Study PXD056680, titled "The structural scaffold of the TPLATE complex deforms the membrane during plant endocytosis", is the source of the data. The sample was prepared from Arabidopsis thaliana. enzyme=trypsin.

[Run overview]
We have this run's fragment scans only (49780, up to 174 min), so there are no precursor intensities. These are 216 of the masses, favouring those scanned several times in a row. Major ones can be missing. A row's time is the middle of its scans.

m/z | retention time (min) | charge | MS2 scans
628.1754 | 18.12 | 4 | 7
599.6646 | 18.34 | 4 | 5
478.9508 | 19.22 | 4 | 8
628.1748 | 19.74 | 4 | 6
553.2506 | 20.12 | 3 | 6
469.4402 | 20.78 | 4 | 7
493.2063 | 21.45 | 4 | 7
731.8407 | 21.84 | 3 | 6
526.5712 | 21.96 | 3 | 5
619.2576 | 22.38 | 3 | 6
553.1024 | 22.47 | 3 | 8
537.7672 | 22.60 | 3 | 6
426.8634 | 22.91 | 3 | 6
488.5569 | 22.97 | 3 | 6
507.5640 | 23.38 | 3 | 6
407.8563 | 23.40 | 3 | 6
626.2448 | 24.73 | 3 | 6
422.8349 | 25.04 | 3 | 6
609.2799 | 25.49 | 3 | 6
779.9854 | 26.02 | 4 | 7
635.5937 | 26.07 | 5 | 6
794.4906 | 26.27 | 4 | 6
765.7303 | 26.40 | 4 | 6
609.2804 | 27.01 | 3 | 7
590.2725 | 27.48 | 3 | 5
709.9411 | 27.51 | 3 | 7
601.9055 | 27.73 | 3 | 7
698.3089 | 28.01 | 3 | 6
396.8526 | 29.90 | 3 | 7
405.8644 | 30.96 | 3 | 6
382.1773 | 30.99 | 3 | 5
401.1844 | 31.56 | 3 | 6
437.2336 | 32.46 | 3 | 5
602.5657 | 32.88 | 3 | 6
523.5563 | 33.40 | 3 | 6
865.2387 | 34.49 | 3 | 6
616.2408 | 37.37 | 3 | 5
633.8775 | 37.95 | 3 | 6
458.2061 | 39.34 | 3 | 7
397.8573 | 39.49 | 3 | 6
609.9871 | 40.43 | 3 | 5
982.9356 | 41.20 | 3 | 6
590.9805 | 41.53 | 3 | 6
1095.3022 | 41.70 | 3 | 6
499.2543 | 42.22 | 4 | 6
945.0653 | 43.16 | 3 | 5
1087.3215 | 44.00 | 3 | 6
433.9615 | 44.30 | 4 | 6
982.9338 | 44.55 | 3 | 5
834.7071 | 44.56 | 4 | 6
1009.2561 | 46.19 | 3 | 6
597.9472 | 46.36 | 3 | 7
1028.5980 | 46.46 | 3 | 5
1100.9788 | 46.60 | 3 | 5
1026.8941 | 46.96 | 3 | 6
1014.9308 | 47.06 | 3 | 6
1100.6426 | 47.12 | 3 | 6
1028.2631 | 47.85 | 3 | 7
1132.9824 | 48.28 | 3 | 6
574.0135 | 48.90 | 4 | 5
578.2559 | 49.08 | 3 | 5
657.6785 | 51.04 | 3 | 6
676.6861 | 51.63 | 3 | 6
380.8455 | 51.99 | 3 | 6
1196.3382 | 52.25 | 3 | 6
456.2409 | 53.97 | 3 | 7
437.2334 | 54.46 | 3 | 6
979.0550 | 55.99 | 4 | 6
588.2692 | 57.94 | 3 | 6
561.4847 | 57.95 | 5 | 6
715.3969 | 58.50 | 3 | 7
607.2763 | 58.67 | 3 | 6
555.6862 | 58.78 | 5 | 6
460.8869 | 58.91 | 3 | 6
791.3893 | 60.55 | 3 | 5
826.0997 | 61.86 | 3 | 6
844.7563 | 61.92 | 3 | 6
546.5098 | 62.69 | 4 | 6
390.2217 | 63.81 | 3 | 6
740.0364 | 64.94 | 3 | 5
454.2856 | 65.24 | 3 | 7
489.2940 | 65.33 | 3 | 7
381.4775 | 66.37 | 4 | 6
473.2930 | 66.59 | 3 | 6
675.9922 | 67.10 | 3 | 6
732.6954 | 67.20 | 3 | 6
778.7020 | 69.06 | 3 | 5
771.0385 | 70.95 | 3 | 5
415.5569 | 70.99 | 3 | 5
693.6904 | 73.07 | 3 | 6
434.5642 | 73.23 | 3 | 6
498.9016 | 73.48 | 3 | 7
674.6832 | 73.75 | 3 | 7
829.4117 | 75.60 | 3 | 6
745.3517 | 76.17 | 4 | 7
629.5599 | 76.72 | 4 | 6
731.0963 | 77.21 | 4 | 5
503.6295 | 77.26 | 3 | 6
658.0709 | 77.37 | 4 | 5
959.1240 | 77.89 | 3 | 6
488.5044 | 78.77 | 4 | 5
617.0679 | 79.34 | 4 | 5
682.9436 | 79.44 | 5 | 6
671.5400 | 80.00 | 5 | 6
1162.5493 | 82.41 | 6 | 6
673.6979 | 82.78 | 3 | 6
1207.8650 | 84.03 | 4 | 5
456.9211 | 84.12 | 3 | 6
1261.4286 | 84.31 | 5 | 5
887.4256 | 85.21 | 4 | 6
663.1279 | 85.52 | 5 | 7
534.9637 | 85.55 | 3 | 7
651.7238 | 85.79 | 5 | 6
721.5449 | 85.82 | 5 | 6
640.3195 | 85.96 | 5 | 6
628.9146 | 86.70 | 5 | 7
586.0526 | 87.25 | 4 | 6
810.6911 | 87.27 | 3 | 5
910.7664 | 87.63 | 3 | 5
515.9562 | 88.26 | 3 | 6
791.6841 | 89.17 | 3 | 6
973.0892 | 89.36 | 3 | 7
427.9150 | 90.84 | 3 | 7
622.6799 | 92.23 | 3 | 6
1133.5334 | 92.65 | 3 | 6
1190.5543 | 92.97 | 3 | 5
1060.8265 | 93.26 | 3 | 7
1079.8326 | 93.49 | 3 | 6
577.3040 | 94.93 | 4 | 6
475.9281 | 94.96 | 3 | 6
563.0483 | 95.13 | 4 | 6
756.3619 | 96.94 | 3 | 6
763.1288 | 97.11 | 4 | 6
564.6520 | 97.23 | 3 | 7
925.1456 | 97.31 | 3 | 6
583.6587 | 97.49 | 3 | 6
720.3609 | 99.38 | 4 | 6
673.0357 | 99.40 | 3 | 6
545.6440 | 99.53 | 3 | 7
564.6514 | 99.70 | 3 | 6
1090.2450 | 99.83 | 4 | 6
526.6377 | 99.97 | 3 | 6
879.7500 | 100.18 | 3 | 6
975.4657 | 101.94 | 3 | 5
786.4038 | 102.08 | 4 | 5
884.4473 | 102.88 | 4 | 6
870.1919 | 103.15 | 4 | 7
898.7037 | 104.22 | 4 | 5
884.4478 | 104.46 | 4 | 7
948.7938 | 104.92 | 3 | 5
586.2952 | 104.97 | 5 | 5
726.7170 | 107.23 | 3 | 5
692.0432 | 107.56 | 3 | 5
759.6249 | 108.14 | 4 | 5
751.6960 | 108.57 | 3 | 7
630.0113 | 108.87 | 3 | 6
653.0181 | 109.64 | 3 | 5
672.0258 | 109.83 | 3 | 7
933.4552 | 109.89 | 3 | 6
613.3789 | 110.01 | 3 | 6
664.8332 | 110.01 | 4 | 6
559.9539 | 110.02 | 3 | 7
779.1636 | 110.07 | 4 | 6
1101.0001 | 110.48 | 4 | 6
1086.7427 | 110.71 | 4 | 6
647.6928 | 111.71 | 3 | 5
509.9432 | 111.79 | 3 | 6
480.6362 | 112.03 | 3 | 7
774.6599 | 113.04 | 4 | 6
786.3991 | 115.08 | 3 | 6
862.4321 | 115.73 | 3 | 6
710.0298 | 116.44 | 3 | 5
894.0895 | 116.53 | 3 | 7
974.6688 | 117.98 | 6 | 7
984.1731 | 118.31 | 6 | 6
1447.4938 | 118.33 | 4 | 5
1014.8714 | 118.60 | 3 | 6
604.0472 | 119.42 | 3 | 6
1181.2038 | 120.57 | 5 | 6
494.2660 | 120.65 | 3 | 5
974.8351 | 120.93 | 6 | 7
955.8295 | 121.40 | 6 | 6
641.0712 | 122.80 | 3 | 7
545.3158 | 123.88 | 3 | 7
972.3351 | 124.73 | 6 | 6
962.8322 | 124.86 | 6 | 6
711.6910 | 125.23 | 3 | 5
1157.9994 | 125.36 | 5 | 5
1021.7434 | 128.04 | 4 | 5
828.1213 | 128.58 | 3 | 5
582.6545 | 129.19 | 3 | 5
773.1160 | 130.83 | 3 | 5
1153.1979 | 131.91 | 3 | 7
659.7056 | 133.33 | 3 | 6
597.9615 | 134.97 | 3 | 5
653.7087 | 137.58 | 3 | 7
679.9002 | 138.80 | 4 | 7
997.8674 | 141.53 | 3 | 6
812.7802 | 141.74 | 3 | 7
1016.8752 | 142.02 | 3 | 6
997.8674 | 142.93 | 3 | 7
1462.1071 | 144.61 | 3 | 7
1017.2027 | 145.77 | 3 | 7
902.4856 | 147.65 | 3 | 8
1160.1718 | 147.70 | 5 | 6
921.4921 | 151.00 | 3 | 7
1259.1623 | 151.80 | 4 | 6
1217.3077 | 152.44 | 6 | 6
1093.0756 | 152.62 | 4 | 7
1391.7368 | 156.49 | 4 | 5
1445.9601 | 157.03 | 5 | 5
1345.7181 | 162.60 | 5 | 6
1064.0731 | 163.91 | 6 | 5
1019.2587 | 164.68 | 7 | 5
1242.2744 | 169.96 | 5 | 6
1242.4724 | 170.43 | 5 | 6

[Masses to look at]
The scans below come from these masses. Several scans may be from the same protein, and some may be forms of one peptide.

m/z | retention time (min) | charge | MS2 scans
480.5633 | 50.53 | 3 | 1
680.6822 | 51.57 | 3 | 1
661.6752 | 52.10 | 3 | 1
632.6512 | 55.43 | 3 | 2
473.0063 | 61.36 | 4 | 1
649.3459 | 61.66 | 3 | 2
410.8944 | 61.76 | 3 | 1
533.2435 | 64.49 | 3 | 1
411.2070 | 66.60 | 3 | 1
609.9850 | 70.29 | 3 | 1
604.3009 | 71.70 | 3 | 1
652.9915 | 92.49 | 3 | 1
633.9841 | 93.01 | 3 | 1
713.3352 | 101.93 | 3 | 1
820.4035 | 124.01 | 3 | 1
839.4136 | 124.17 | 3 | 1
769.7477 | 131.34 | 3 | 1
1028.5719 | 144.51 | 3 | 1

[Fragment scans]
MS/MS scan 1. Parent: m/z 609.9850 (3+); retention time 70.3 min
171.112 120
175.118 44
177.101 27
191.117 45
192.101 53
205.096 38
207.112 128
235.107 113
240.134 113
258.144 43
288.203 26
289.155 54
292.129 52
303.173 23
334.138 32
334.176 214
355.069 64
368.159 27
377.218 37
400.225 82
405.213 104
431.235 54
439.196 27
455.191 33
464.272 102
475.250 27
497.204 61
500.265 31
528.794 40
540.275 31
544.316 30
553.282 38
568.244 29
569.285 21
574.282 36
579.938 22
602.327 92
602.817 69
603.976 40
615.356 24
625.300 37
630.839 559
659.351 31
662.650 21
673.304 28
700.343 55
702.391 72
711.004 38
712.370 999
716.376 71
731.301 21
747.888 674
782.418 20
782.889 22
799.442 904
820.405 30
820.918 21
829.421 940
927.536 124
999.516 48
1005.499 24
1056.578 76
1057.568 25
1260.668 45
Assignments: 712.370 y12++, 829.421 y14++, 799.442 y7, 747.888 y13++, 630.839 y11++, 334.176 b3, 207.112 internal-YA-CO, 927.536 y8, 171.112 b2, 235.107 internal-YA, 240.134 internal-EK-H2O, 405.213 b4, 464.272 y8++, 602.327 y10++, 400.225 y7++, 1056.578 y9, 702.391 y6, 497.204 internal-YGFE, 431.235 y3, 292.129 internal-AYG, 1260.668 y11, 175.118 y1, 258.144 internal-EK, 603.976 parent-H2O+++, 528.794 y9++, 553.282 y14+++, 205.096 internal-GF, 377.218 a4, 625.300 b6, 455.191 internal-YAYG, 334.138 internal-GFE, 544.316 y4, 439.196 internal-AYGF, 368.159 internal-YGF, 177.101 internal-GF-CO, 615.356 y5, 782.418 y7-NH3
Proposed peptides:
1. GIYAYGFEKPSAIQQR (confident, 99%)
Protein: Eukaryotic initiation factor 4A-1 (EIF4A1, P41376) (or a close relative)

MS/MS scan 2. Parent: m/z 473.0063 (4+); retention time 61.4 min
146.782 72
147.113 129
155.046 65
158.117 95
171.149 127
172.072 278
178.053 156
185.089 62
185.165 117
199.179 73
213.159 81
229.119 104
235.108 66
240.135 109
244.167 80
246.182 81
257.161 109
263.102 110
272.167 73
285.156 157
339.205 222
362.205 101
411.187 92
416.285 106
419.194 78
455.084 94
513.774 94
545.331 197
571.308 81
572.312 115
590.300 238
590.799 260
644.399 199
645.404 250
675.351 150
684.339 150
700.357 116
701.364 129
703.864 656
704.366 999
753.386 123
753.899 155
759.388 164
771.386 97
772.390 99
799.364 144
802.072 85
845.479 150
Assignments: 704.366 y12++ iso1, 703.864 y12++, 172.072 b2, 590.799 y9++ iso1, 590.300 y9++, 759.388 y6, 285.156 b3, 675.351 y11++, 147.113 y1, 257.161 a3, 362.205 y3, 155.046 b2-NH3
Proposed peptides:
1. GNLVVGGITYRPYHSQK (confident, 99%)
Protein: Histone acetyltransferase GCN5 (HAG1, Q9AR19)

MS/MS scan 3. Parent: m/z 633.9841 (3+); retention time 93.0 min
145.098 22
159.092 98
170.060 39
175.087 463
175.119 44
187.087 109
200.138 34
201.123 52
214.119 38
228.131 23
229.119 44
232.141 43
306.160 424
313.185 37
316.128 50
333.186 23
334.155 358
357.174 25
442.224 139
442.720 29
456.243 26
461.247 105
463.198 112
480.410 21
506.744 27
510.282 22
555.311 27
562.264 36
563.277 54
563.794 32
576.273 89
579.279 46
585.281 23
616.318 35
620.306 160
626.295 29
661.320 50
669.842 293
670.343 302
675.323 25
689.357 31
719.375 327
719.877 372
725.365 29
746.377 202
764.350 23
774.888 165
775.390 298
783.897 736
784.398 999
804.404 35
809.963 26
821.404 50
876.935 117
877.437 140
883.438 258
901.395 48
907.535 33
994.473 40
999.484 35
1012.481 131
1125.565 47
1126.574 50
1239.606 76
Assignments: 784.398 y14++ iso1, 783.897 y14++, 306.160 a2, 719.877 y13++ iso1, 334.155 b2, 719.375 y13++, 670.343 y12++ iso1, 775.390 y14-H2O++ iso1, 669.842 y12++, 883.438 y8, 746.377 y7, 774.888 y14-H2O++, 620.306 y11++, 877.437 y15++ iso1, 442.224 y8++, 1012.481 y9, 876.935 y15++, 463.198 b3, 461.247 y4, 159.092 immonium W, 576.273 y5, 1239.606 y11, 201.123 internal-EV-CO, 1126.574 y10 iso1, 316.128 internal-WE, 1125.565 y10, 175.119 y1, 229.119 internal-EV, 232.141 y2, 994.473 y9-H2O, 214.119 internal-VN, 313.185 internal-VVN, 562.264 b4, 999.484 b8-H2O, 689.357 y6, 506.744 y9++, 456.243 internal-VNLE, 357.174 internal-NLE, 333.186 y3
Proposed peptides:
1. FWEVVNLEHGIDQTGR (confident, 99%)
Protein: Tubulin beta-7 chain (TUBB7, P29515)

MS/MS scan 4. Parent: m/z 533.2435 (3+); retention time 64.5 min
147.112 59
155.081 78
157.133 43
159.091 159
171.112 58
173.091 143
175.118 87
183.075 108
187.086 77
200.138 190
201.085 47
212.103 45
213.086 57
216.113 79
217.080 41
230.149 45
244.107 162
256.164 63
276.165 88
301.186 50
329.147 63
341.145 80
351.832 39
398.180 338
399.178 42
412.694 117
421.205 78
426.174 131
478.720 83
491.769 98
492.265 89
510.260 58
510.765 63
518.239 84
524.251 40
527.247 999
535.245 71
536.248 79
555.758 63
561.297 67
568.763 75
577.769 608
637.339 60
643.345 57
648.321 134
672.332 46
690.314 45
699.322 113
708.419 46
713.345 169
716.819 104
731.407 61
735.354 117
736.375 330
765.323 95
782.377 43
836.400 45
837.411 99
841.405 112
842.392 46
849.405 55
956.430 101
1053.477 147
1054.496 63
Assignments: 527.247 y8++, 577.769 y9++, 713.345 y5, 244.107 internal-GW, 159.091 immonium W, 1053.477 y8, 173.091 a2, 426.174 b4-H2O, 412.694 y6-NH3++, 699.322 y11++, 841.405 y6, 183.075 b2-H2O, 956.430 y7, 276.165 y2, 175.118 y1, 518.239 y8-H2O++, 478.720 y7++, 341.145 internal-PDQ, 216.113 internal-GW-CO, 421.205 y6++, 568.763 y9-H2O++, 213.086 internal-PD, 201.085 b2, 690.314 y11-H2O++
Proposed peptides:
1. EAGWTPDQWGH[+57.0215]TR (leaning, 70%)
Protein: Histone acetyltransferase GCN5 (HAG1, Q9AR19), if the peptide is right

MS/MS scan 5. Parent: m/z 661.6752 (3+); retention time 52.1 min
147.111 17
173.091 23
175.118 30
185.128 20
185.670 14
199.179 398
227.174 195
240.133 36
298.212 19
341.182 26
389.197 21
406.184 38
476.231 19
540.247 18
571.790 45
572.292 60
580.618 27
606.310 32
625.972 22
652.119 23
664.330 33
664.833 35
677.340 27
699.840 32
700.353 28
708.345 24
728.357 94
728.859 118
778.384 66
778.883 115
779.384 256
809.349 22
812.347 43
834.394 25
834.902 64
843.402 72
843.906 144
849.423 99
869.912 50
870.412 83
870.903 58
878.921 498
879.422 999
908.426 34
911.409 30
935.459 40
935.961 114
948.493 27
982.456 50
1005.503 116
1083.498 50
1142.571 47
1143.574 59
Assignments: 879.422 y18++ iso1, 878.921 y18++, 199.179 a2, 227.174 b2, 843.906 y17++ iso1, 728.859 y15++ iso1, 1005.503 y10, 778.883 y16++, 849.423 y8, 728.357 y15++, 870.412 y18-NH3++, 843.402 y17++, 778.384 y7, 572.292 y11++ iso1, 1143.574 y11 iso1, 869.912 y18-H2O++, 1142.571 y11, 571.790 y11++, 935.459 y19++, 406.184 y3, 664.833 y13++ iso1, 664.330 y13++, 699.840 y14++, 175.118 y1, 677.340 y6, 948.493 y9, 834.394 y17-H2O++, 173.091 internal-AT, 185.128 internal-IA, 298.212 b3
Proposed peptides:
1. IIAETGAGQHGVATATVC[+57.0215]AR (confident, 99%)
Protein: Tryptophan synthase beta chain 1, chloroplastic (TSB1, P14671) (or a close relative)

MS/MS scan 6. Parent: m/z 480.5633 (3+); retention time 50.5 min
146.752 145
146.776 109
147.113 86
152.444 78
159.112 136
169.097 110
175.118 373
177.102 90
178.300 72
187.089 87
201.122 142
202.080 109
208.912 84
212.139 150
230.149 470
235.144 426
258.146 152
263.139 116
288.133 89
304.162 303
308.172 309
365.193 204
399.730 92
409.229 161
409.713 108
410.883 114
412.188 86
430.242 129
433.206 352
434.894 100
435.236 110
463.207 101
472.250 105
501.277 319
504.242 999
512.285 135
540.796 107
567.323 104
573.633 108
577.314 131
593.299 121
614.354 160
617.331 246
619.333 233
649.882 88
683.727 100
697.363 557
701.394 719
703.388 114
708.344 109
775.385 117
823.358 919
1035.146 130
Assignments: 504.242 y4, 823.358 b7, 175.118 y1, 433.206 y3, 308.172 b2, 304.162 y2, 617.331 y5, 365.193 b3, 593.299 b5, 708.344 b6, 412.188 b7++
Proposed peptides:
1. LH[+57.0215]GVEDDIAEER (tentative, 40%)
2. [+57.0215]-LHGVEDDIAEER (doubtful, 30%)
These differ only in where the modification sits.
Protein: Coiled-coil domain-containing protein SCD2 (SCD2, Q8RWD5), if the peptide is right

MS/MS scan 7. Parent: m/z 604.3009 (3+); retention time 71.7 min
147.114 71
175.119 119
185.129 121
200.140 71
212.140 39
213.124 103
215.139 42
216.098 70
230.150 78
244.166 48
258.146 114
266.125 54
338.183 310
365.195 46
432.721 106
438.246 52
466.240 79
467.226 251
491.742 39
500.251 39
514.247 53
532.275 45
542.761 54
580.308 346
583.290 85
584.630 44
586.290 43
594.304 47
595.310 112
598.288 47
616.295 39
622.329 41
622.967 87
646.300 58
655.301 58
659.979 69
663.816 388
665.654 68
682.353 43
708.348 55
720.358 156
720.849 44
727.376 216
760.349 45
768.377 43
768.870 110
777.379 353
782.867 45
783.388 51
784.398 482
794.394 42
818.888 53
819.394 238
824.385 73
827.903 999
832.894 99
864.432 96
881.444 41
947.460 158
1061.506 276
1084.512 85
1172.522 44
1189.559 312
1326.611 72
Assignments: 827.903 y13++, 784.398 y6, 663.816 y10++, 777.379 y12++, 580.308 y4, 1189.559 y9, 338.183 y2, 1061.506 y8, 467.226 y3, 819.394 y13-NH3++, 727.376 y5, 947.460 y7, 720.358 y11++, 175.119 y1, 258.146 b2, 768.870 y12-NH3++, 432.721 b7++, 864.432 b7, 1084.512 b9, 466.240 internal-TNLH, 230.150 a2, 1326.611 y10, 216.098 internal-TN, 655.301 y10-NH3++, 266.125 internal-HQ, 542.761 b9++, 514.247 b8++, 818.888 b13++, 598.288 parent-H2O+++, 365.195 internal-NLH, 1172.522 y9-NH3, 768.377 y12-H2O++, 622.329 b5, 616.295 b10++
Proposed peptides:
1. [+57.0215]-VTNLHQNYGFIEYR (leaning, 70%)
Protein: Splicing factor 3B subunit 4 (Q8LAF1), if the peptide is right

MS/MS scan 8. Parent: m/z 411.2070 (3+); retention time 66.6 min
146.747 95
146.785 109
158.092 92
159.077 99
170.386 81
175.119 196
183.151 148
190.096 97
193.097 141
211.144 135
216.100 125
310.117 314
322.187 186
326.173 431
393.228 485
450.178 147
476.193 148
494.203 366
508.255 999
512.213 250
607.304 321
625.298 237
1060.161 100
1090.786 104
Assignments: 508.255 y4, 393.228 y3, 494.203 b4-H2O, 310.117 b2, 512.213 b4, 625.298 b5, 175.119 y1, 322.187 y2, 158.092 y1-NH3
Proposed peptides:
1. [+57.0215]-DHTTLVDAFR (tentative, 45%)
2. DH[+57.0215]TTLVDAFR (doubtful, 25%)
These differ only in where the modification sits.
Protein: Coatomer subunit beta'-1 (At1g79990, Q9CAA0), if the peptide is right

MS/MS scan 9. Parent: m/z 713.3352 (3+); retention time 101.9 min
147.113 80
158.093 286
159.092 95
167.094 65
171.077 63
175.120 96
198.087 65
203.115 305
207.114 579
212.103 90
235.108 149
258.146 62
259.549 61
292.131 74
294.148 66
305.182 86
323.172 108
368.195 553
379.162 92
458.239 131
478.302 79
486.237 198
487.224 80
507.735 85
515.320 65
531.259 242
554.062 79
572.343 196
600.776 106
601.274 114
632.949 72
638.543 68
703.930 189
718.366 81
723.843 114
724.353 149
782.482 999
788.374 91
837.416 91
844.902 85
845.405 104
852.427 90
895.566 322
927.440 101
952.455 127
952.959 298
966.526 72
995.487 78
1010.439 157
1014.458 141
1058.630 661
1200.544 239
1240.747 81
Assignments: 207.114 a2, 158.093 y1-NH3, 1200.544 y10, 235.108 b2, 1014.458 y9, 952.455 y17++, 601.274 y10++ iso1, 723.843 y12++, 600.776 y10++, 845.405 y14++ iso1, 927.440 y8, 175.120 y1, 159.092 immonium W, 379.162 b4, 788.374 y13++, 844.902 y14++, 507.735 y9++, 292.131 b3
Proposed peptides:
1. SFGSALEFVWSSDGEH[+57.0215]AVR (tentative, 55%)
2. SFGSALEFVWSSDGE[+57.0215]HAVR (doubtful, 15%)
3. SFGSALEFVWSSD[+57.0215]GEHAVR (doubtful, 5%)
These differ only in where the modification sits.
Protein: Coatomer subunit beta'-1 (At1g79990, Q9CAA0), if the peptide is right

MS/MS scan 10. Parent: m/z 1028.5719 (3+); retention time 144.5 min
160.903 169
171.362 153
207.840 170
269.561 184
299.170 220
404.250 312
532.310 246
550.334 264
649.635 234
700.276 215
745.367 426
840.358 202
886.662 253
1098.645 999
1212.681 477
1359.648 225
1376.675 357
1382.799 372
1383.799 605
Assignments: 1098.645 y11, 1383.799 y14 iso1, 1212.681 y12, 1382.799 y14, 1376.675 b14, 404.250 y4, 532.310 y5, 1359.648 b14-NH3, 299.170 internal-GLQ, 700.276 b8-NH3
Proposed peptides:
1. GNTGGGC[+57.0215]LLTFGLQILVGINPTAALIQGTVK (tentative, 60%)
Protein: Homeobox-leucine zipper protein HDG6 (HDG6, Q9FVI6), if the peptide is right

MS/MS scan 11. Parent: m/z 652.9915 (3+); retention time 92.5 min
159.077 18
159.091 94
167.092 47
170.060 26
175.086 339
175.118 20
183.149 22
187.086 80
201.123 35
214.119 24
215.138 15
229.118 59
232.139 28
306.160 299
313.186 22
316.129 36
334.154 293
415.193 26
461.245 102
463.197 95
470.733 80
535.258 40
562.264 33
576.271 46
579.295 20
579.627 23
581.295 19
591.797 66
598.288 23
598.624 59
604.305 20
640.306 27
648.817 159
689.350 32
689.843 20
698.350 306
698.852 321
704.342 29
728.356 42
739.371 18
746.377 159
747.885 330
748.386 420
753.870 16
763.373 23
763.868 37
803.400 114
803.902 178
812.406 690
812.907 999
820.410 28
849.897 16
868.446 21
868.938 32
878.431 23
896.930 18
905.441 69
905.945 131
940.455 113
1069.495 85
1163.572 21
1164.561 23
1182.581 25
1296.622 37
Relative to scan 3, this peptide measures about 57.02 Da heavier. Shared peaks include that scan's b3, b4, y1, y2, y4, y5, y6 and y7. Shifted by that mass, divided by the ion's charge: scan 3's y8 to 940.455, y8++ to 470.733, y9 to 1069.495, y9++ to 535.258, y10 to 1182.581.
Assignments: 812.907 y14++ iso1, 812.406 y14++, 748.386 y13++ iso1, 747.885 y13++, 698.852 y12++ iso1, 698.350 y12++, 306.160 a2, 334.154 b2, 803.902 y14-H2O++ iso1, 746.377 y7, 648.817 y11++, 905.945 y15++ iso1, 803.400 y14-H2O++, 940.455 y8, 461.245 y4, 463.197 b3, 159.091 immonium W, 1069.495 y9, 470.733 y8++, 905.441 y15++, 591.797 y10++, 229.118 internal-EV, 576.271 y5, 535.258 y9++, 1296.622 y11, 316.129 internal-WE, 201.123 internal-EV-CO, 562.264 b4, 689.350 y6, 232.139 y2, 640.306 y11-NH3++, 415.193 internal-WEV, 1182.581 y10, 214.119 internal-VN, 1164.561 y10-H2O, 313.186 internal-VVN, 175.118 y1, 689.843 y12-NH3++, 739.371 y13-NH3++, 159.077 internal-TG, 896.930 y15-NH3++
Proposed peptides:
1. FWEVVNLEH[+57.0215]GIDQTGR (leaning, 70%)
Protein: Tubulin beta-7 chain (TUBB7, P29515), if the peptide is right

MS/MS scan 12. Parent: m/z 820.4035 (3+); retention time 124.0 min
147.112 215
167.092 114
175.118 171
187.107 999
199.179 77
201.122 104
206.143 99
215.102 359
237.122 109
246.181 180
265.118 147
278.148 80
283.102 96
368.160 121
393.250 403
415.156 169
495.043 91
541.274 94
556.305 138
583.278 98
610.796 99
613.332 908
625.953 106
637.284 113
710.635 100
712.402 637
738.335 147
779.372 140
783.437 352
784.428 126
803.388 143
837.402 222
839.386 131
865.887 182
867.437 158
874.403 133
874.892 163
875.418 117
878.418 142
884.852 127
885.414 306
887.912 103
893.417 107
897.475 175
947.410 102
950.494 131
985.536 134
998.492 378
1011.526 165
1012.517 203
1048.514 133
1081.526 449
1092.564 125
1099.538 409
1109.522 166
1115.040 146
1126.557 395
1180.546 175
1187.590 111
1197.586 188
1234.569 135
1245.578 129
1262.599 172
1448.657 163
Assignments: 187.107 a2, 613.332 y5, 712.402 y6, 1081.526 b10-H2O, 1099.538 b10, 393.250 y3, 1126.557 y10, 998.492 b9, 215.102 b2, 783.437 y7, 885.414 b8, 147.112 y1, 1197.586 y11, 865.887 b16-NH3++, 246.181 y2, 1180.546 y11-NH3, 897.475 y8, 1262.599 b11, 415.156 internal-ADNN, 1109.522 y10-NH3, 1011.526 y9, 1448.657 b13, 738.335 b7, 265.118 internal-TY, 779.372 y14-NH3++, 556.305 y4, 874.403 b16++, 368.160 internal-GYF, 237.122 internal-TY-CO, 583.278 b6-H2O, 541.274 b10-H2O++
Proposed peptides:
1. DVDGLTHFLTYADNNAVGYFVK (confident, 99%)
Protein: Histone acetyltransferase GCN5 (HAG1, Q9AR19)

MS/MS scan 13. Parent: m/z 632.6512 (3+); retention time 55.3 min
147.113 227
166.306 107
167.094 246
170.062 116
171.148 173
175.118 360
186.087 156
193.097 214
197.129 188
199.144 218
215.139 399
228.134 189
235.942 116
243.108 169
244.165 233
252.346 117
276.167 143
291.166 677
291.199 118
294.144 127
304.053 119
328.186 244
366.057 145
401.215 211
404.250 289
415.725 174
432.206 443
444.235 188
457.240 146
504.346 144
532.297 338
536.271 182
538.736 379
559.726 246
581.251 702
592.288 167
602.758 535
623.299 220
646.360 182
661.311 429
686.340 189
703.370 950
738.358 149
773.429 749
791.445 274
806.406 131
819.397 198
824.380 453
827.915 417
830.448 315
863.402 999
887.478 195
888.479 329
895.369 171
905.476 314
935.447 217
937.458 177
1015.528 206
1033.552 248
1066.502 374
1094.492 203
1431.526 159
Assignments: 863.402 y8, 703.370 y7, 773.429 b6-H2O, 291.166 y3, 432.206 y8++, 215.139 a2, 532.297 b4-H2O, 830.448 b7-H2O, 905.476 b8, 404.250 y4, 791.445 b6, 1033.552 b9, 147.113 y1, 1015.528 b9-H2O, 887.478 b8-H2O, 686.340 y7-NH3, 444.235 b8-H2O++, 646.360 y6, 415.725 b7-H2O++, 243.108 internal-NQ, 186.087 internal-QG
Proposed peptides:
1. EILH[+57.0215]IQGGQC[+57.0215]GNQIGSK (tentative, 60%)
2. E[+57.0215]ILHIQGGQC[+57.0215]GNQIGSK (doubtful, 10%)
These differ only in where the modification sits.
Protein: Tubulin beta-7 chain (TUBB7, P29515) (or a close relative), if the peptide is right

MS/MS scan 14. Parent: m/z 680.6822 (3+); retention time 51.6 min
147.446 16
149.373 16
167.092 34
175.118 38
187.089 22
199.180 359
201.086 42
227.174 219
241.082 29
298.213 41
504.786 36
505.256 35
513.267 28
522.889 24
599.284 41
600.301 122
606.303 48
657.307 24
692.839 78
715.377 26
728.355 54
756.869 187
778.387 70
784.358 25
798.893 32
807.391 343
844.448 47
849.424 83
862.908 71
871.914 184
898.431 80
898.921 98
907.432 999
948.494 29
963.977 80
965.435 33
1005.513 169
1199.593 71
Relative to scan 5, the neutral mass is about 57.02 Da heavier. The peaks in common include that scan's b2, b3, y1, y7, y8, y9 and y10. Moved by the same mass, divided by the ion's charge: scan 5's y11 to 1199.593, y11++ to 600.301, y13++ to 692.839, y14++ to 728.355, y15++ to 756.869.
Assignments: 907.432 y18++, 199.180 a2, 807.391 y16++, 227.174 b2, 756.869 y15++, 871.914 y17++, 1005.513 y10, 600.301 y11++, 898.921 y18-NH3++, 849.424 y8, 963.977 y19++, 898.431 y18-H2O++, 692.839 y13++, 862.908 y17-H2O++, 1199.593 y11, 778.387 y7, 728.355 y14++, 606.303 y5, 201.086 internal-AE, 298.213 b3, 175.118 y1, 505.256 y4, 948.494 y9
Proposed peptides:
1. IIAETGAGQH[+57.0215]GVATATVC[+57.0215]AR (fairly confident, 90%)
Protein: Tryptophan synthase beta chain 1, chloroplastic (TSB1, P14671) (or a close relative)

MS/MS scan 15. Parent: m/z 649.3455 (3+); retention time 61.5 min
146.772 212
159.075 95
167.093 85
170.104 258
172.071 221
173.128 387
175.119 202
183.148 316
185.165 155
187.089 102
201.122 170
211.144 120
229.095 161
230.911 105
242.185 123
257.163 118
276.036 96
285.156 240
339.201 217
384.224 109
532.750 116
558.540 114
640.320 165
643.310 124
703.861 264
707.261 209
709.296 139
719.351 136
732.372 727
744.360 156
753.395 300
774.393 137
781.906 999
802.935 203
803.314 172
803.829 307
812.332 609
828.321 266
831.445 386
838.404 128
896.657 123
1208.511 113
Assignments: 781.906 y13++, 732.372 y12++, 831.445 y14++, 703.861 y11++, 285.156 b3, 172.071 b2, 719.351 y5, 257.163 a3, 384.224 b4
Proposed peptides:
1. GNLVVGGITYRPYH[+57.0215]SQK (doubtful, 35%)
Protein: Histone acetyltransferase GCN5 (HAG1, Q9AR19), if the peptide is right

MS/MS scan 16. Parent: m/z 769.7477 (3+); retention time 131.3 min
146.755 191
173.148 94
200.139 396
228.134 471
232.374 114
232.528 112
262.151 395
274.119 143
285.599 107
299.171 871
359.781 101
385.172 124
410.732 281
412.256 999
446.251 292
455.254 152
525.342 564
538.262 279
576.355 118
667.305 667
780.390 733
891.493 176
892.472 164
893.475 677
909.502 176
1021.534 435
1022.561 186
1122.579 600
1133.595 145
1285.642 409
Assignments: 412.256 b4, 299.171 b3, 780.390 y6, 893.475 y7, 667.305 y5, 1122.579 y9, 525.342 b5, 228.134 b2, 1021.534 y8, 1285.642 y10, 200.139 a2, 262.151 y2, 538.262 y4, 891.493 b9-H2O, 909.502 b9, 385.172 internal-PESA
Proposed peptides:
1. [+57.0215]-VAAILPESALYTQLLEFESR (leaning, 70%)
Protein: SWI/SNF complex component SNF12 homolog (At5g14170, Q9FMT4), if the peptide is right

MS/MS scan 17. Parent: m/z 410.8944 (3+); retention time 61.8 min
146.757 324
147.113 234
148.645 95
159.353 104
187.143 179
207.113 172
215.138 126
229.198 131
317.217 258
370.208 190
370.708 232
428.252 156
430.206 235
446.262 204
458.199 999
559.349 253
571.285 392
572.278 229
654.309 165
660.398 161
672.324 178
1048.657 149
Assignments: 458.199 b3, 571.285 b4, 317.217 y3, 559.349 y5, 430.206 a3, 147.113 y1, 446.262 y4, 187.143 internal-LT-CO, 672.324 b5, 654.309 b5-H2O, 660.398 y6, 428.252 y4-H2O, 215.138 internal-LT
Proposed peptides:
1. [+57.0215]-RDELTLEGIK (tentative, 60%)
2. RDE[+57.0215]LTLEGIK (doubtful, 5%)
These differ only in where the modification sits.
Protein: Eukaryotic initiation factor 4A-1 (EIF4A1, P41376) (or a close relative), if the peptide is right

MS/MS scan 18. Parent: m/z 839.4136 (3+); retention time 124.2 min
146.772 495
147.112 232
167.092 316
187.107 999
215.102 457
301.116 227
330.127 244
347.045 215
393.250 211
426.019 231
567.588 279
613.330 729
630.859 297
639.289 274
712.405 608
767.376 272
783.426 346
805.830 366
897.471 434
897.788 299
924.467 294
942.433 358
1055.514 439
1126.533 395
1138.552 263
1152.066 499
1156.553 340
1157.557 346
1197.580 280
Assignments: 187.107 a2, 613.330 y5, 712.405 y6, 215.102 b2, 1055.514 b9, 897.471 y8, 1126.533 y10, 942.433 b8, 783.426 y7, 1157.557 b10 iso1, 1156.553 b10, 1197.580 y11, 1138.552 b10-H2O, 330.127 b3, 147.112 y1, 393.250 y3
Proposed peptides:
1. DVDGLTH[+57.0215]FLTYADNNAVGYFVK (doubtful, 35%)
Protein: Histone acetyltransferase GCN5 (HAG1, Q9AR19), if the peptide is right

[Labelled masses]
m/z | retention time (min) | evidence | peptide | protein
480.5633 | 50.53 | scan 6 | LH[+57.0215]GVEDDIAEER (only a guess) | SCD2, if the peptide is right
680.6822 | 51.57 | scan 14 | IIAETGAGQH[+57.0215]GVATATVC[+57.0215]AR | TSB1 (or a close relative)
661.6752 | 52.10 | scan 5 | IIAETGAGQHGVATATVC[+57.0215]AR | TSB1 (or a close relative)
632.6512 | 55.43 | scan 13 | EILH[+57.0215]IQGGQC[+57.0215]GNQIGSK (uncertain) | TUBB7 (or a close relative), if the peptide is right
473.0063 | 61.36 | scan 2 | GNLVVGGITYRPYHSQK | HAG1
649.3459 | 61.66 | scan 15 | GNLVVGGITYRPYH[+57.0215]SQK (only a guess) | HAG1, if the peptide is right
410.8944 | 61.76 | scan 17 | [+57.0215]-RDELTLEGIK (uncertain) | EIF4A1 (or a close relative), if the peptide is right
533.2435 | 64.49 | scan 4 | EAGWTPDQWGH[+57.0215]TR (uncertain) | HAG1, if the peptide is right
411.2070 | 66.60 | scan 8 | [+57.0215]-DHTTLVDAFR (only a guess) | At1g79990, if the peptide is right
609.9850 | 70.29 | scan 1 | GIYAYGFEKPSAIQQR | EIF4A1 (or a close relative)
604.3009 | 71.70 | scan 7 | [+57.0215]-VTNLHQNYGFIEYR (uncertain) | Splicing factor 3B subunit 4 (Q8LAF1), if the peptide is right
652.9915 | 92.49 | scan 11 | FWEVVNLEH[+57.0215]GIDQTGR (uncertain) | TUBB7, if the peptide is right
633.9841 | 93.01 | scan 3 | FWEVVNLEHGIDQTGR | TUBB7
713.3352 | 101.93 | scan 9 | SFGSALEFVWSSDGEH[+57.0215]AVR (uncertain) | At1g79990, if the peptide is right
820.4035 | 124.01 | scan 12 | DVDGLTHFLTYADNNAVGYFVK | HAG1
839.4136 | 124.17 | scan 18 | DVDGLTH[+57.0215]FLTYADNNAVGYFVK (only a guess) | HAG1, if the peptide is right
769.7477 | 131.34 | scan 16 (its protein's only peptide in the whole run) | [+57.0215]-VAAILPESALYTQLLEFESR (uncertain) | At5g14170, if the peptide is right (rests on one peptide)
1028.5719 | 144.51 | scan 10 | GNTGGGC[+57.0215]LLTFGLQILVGINPTAALIQGTVK (uncertain) | HDG6, if the peptide is right

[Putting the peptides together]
- Scans 2 and 12: 2 peptides of Histone acetyltransferase GCN5 (HAG1, Q9AR19). These scans cover residues 270-286 and 318-339 of its 568 residues. Scans 4, 15 and 18 may belong here too.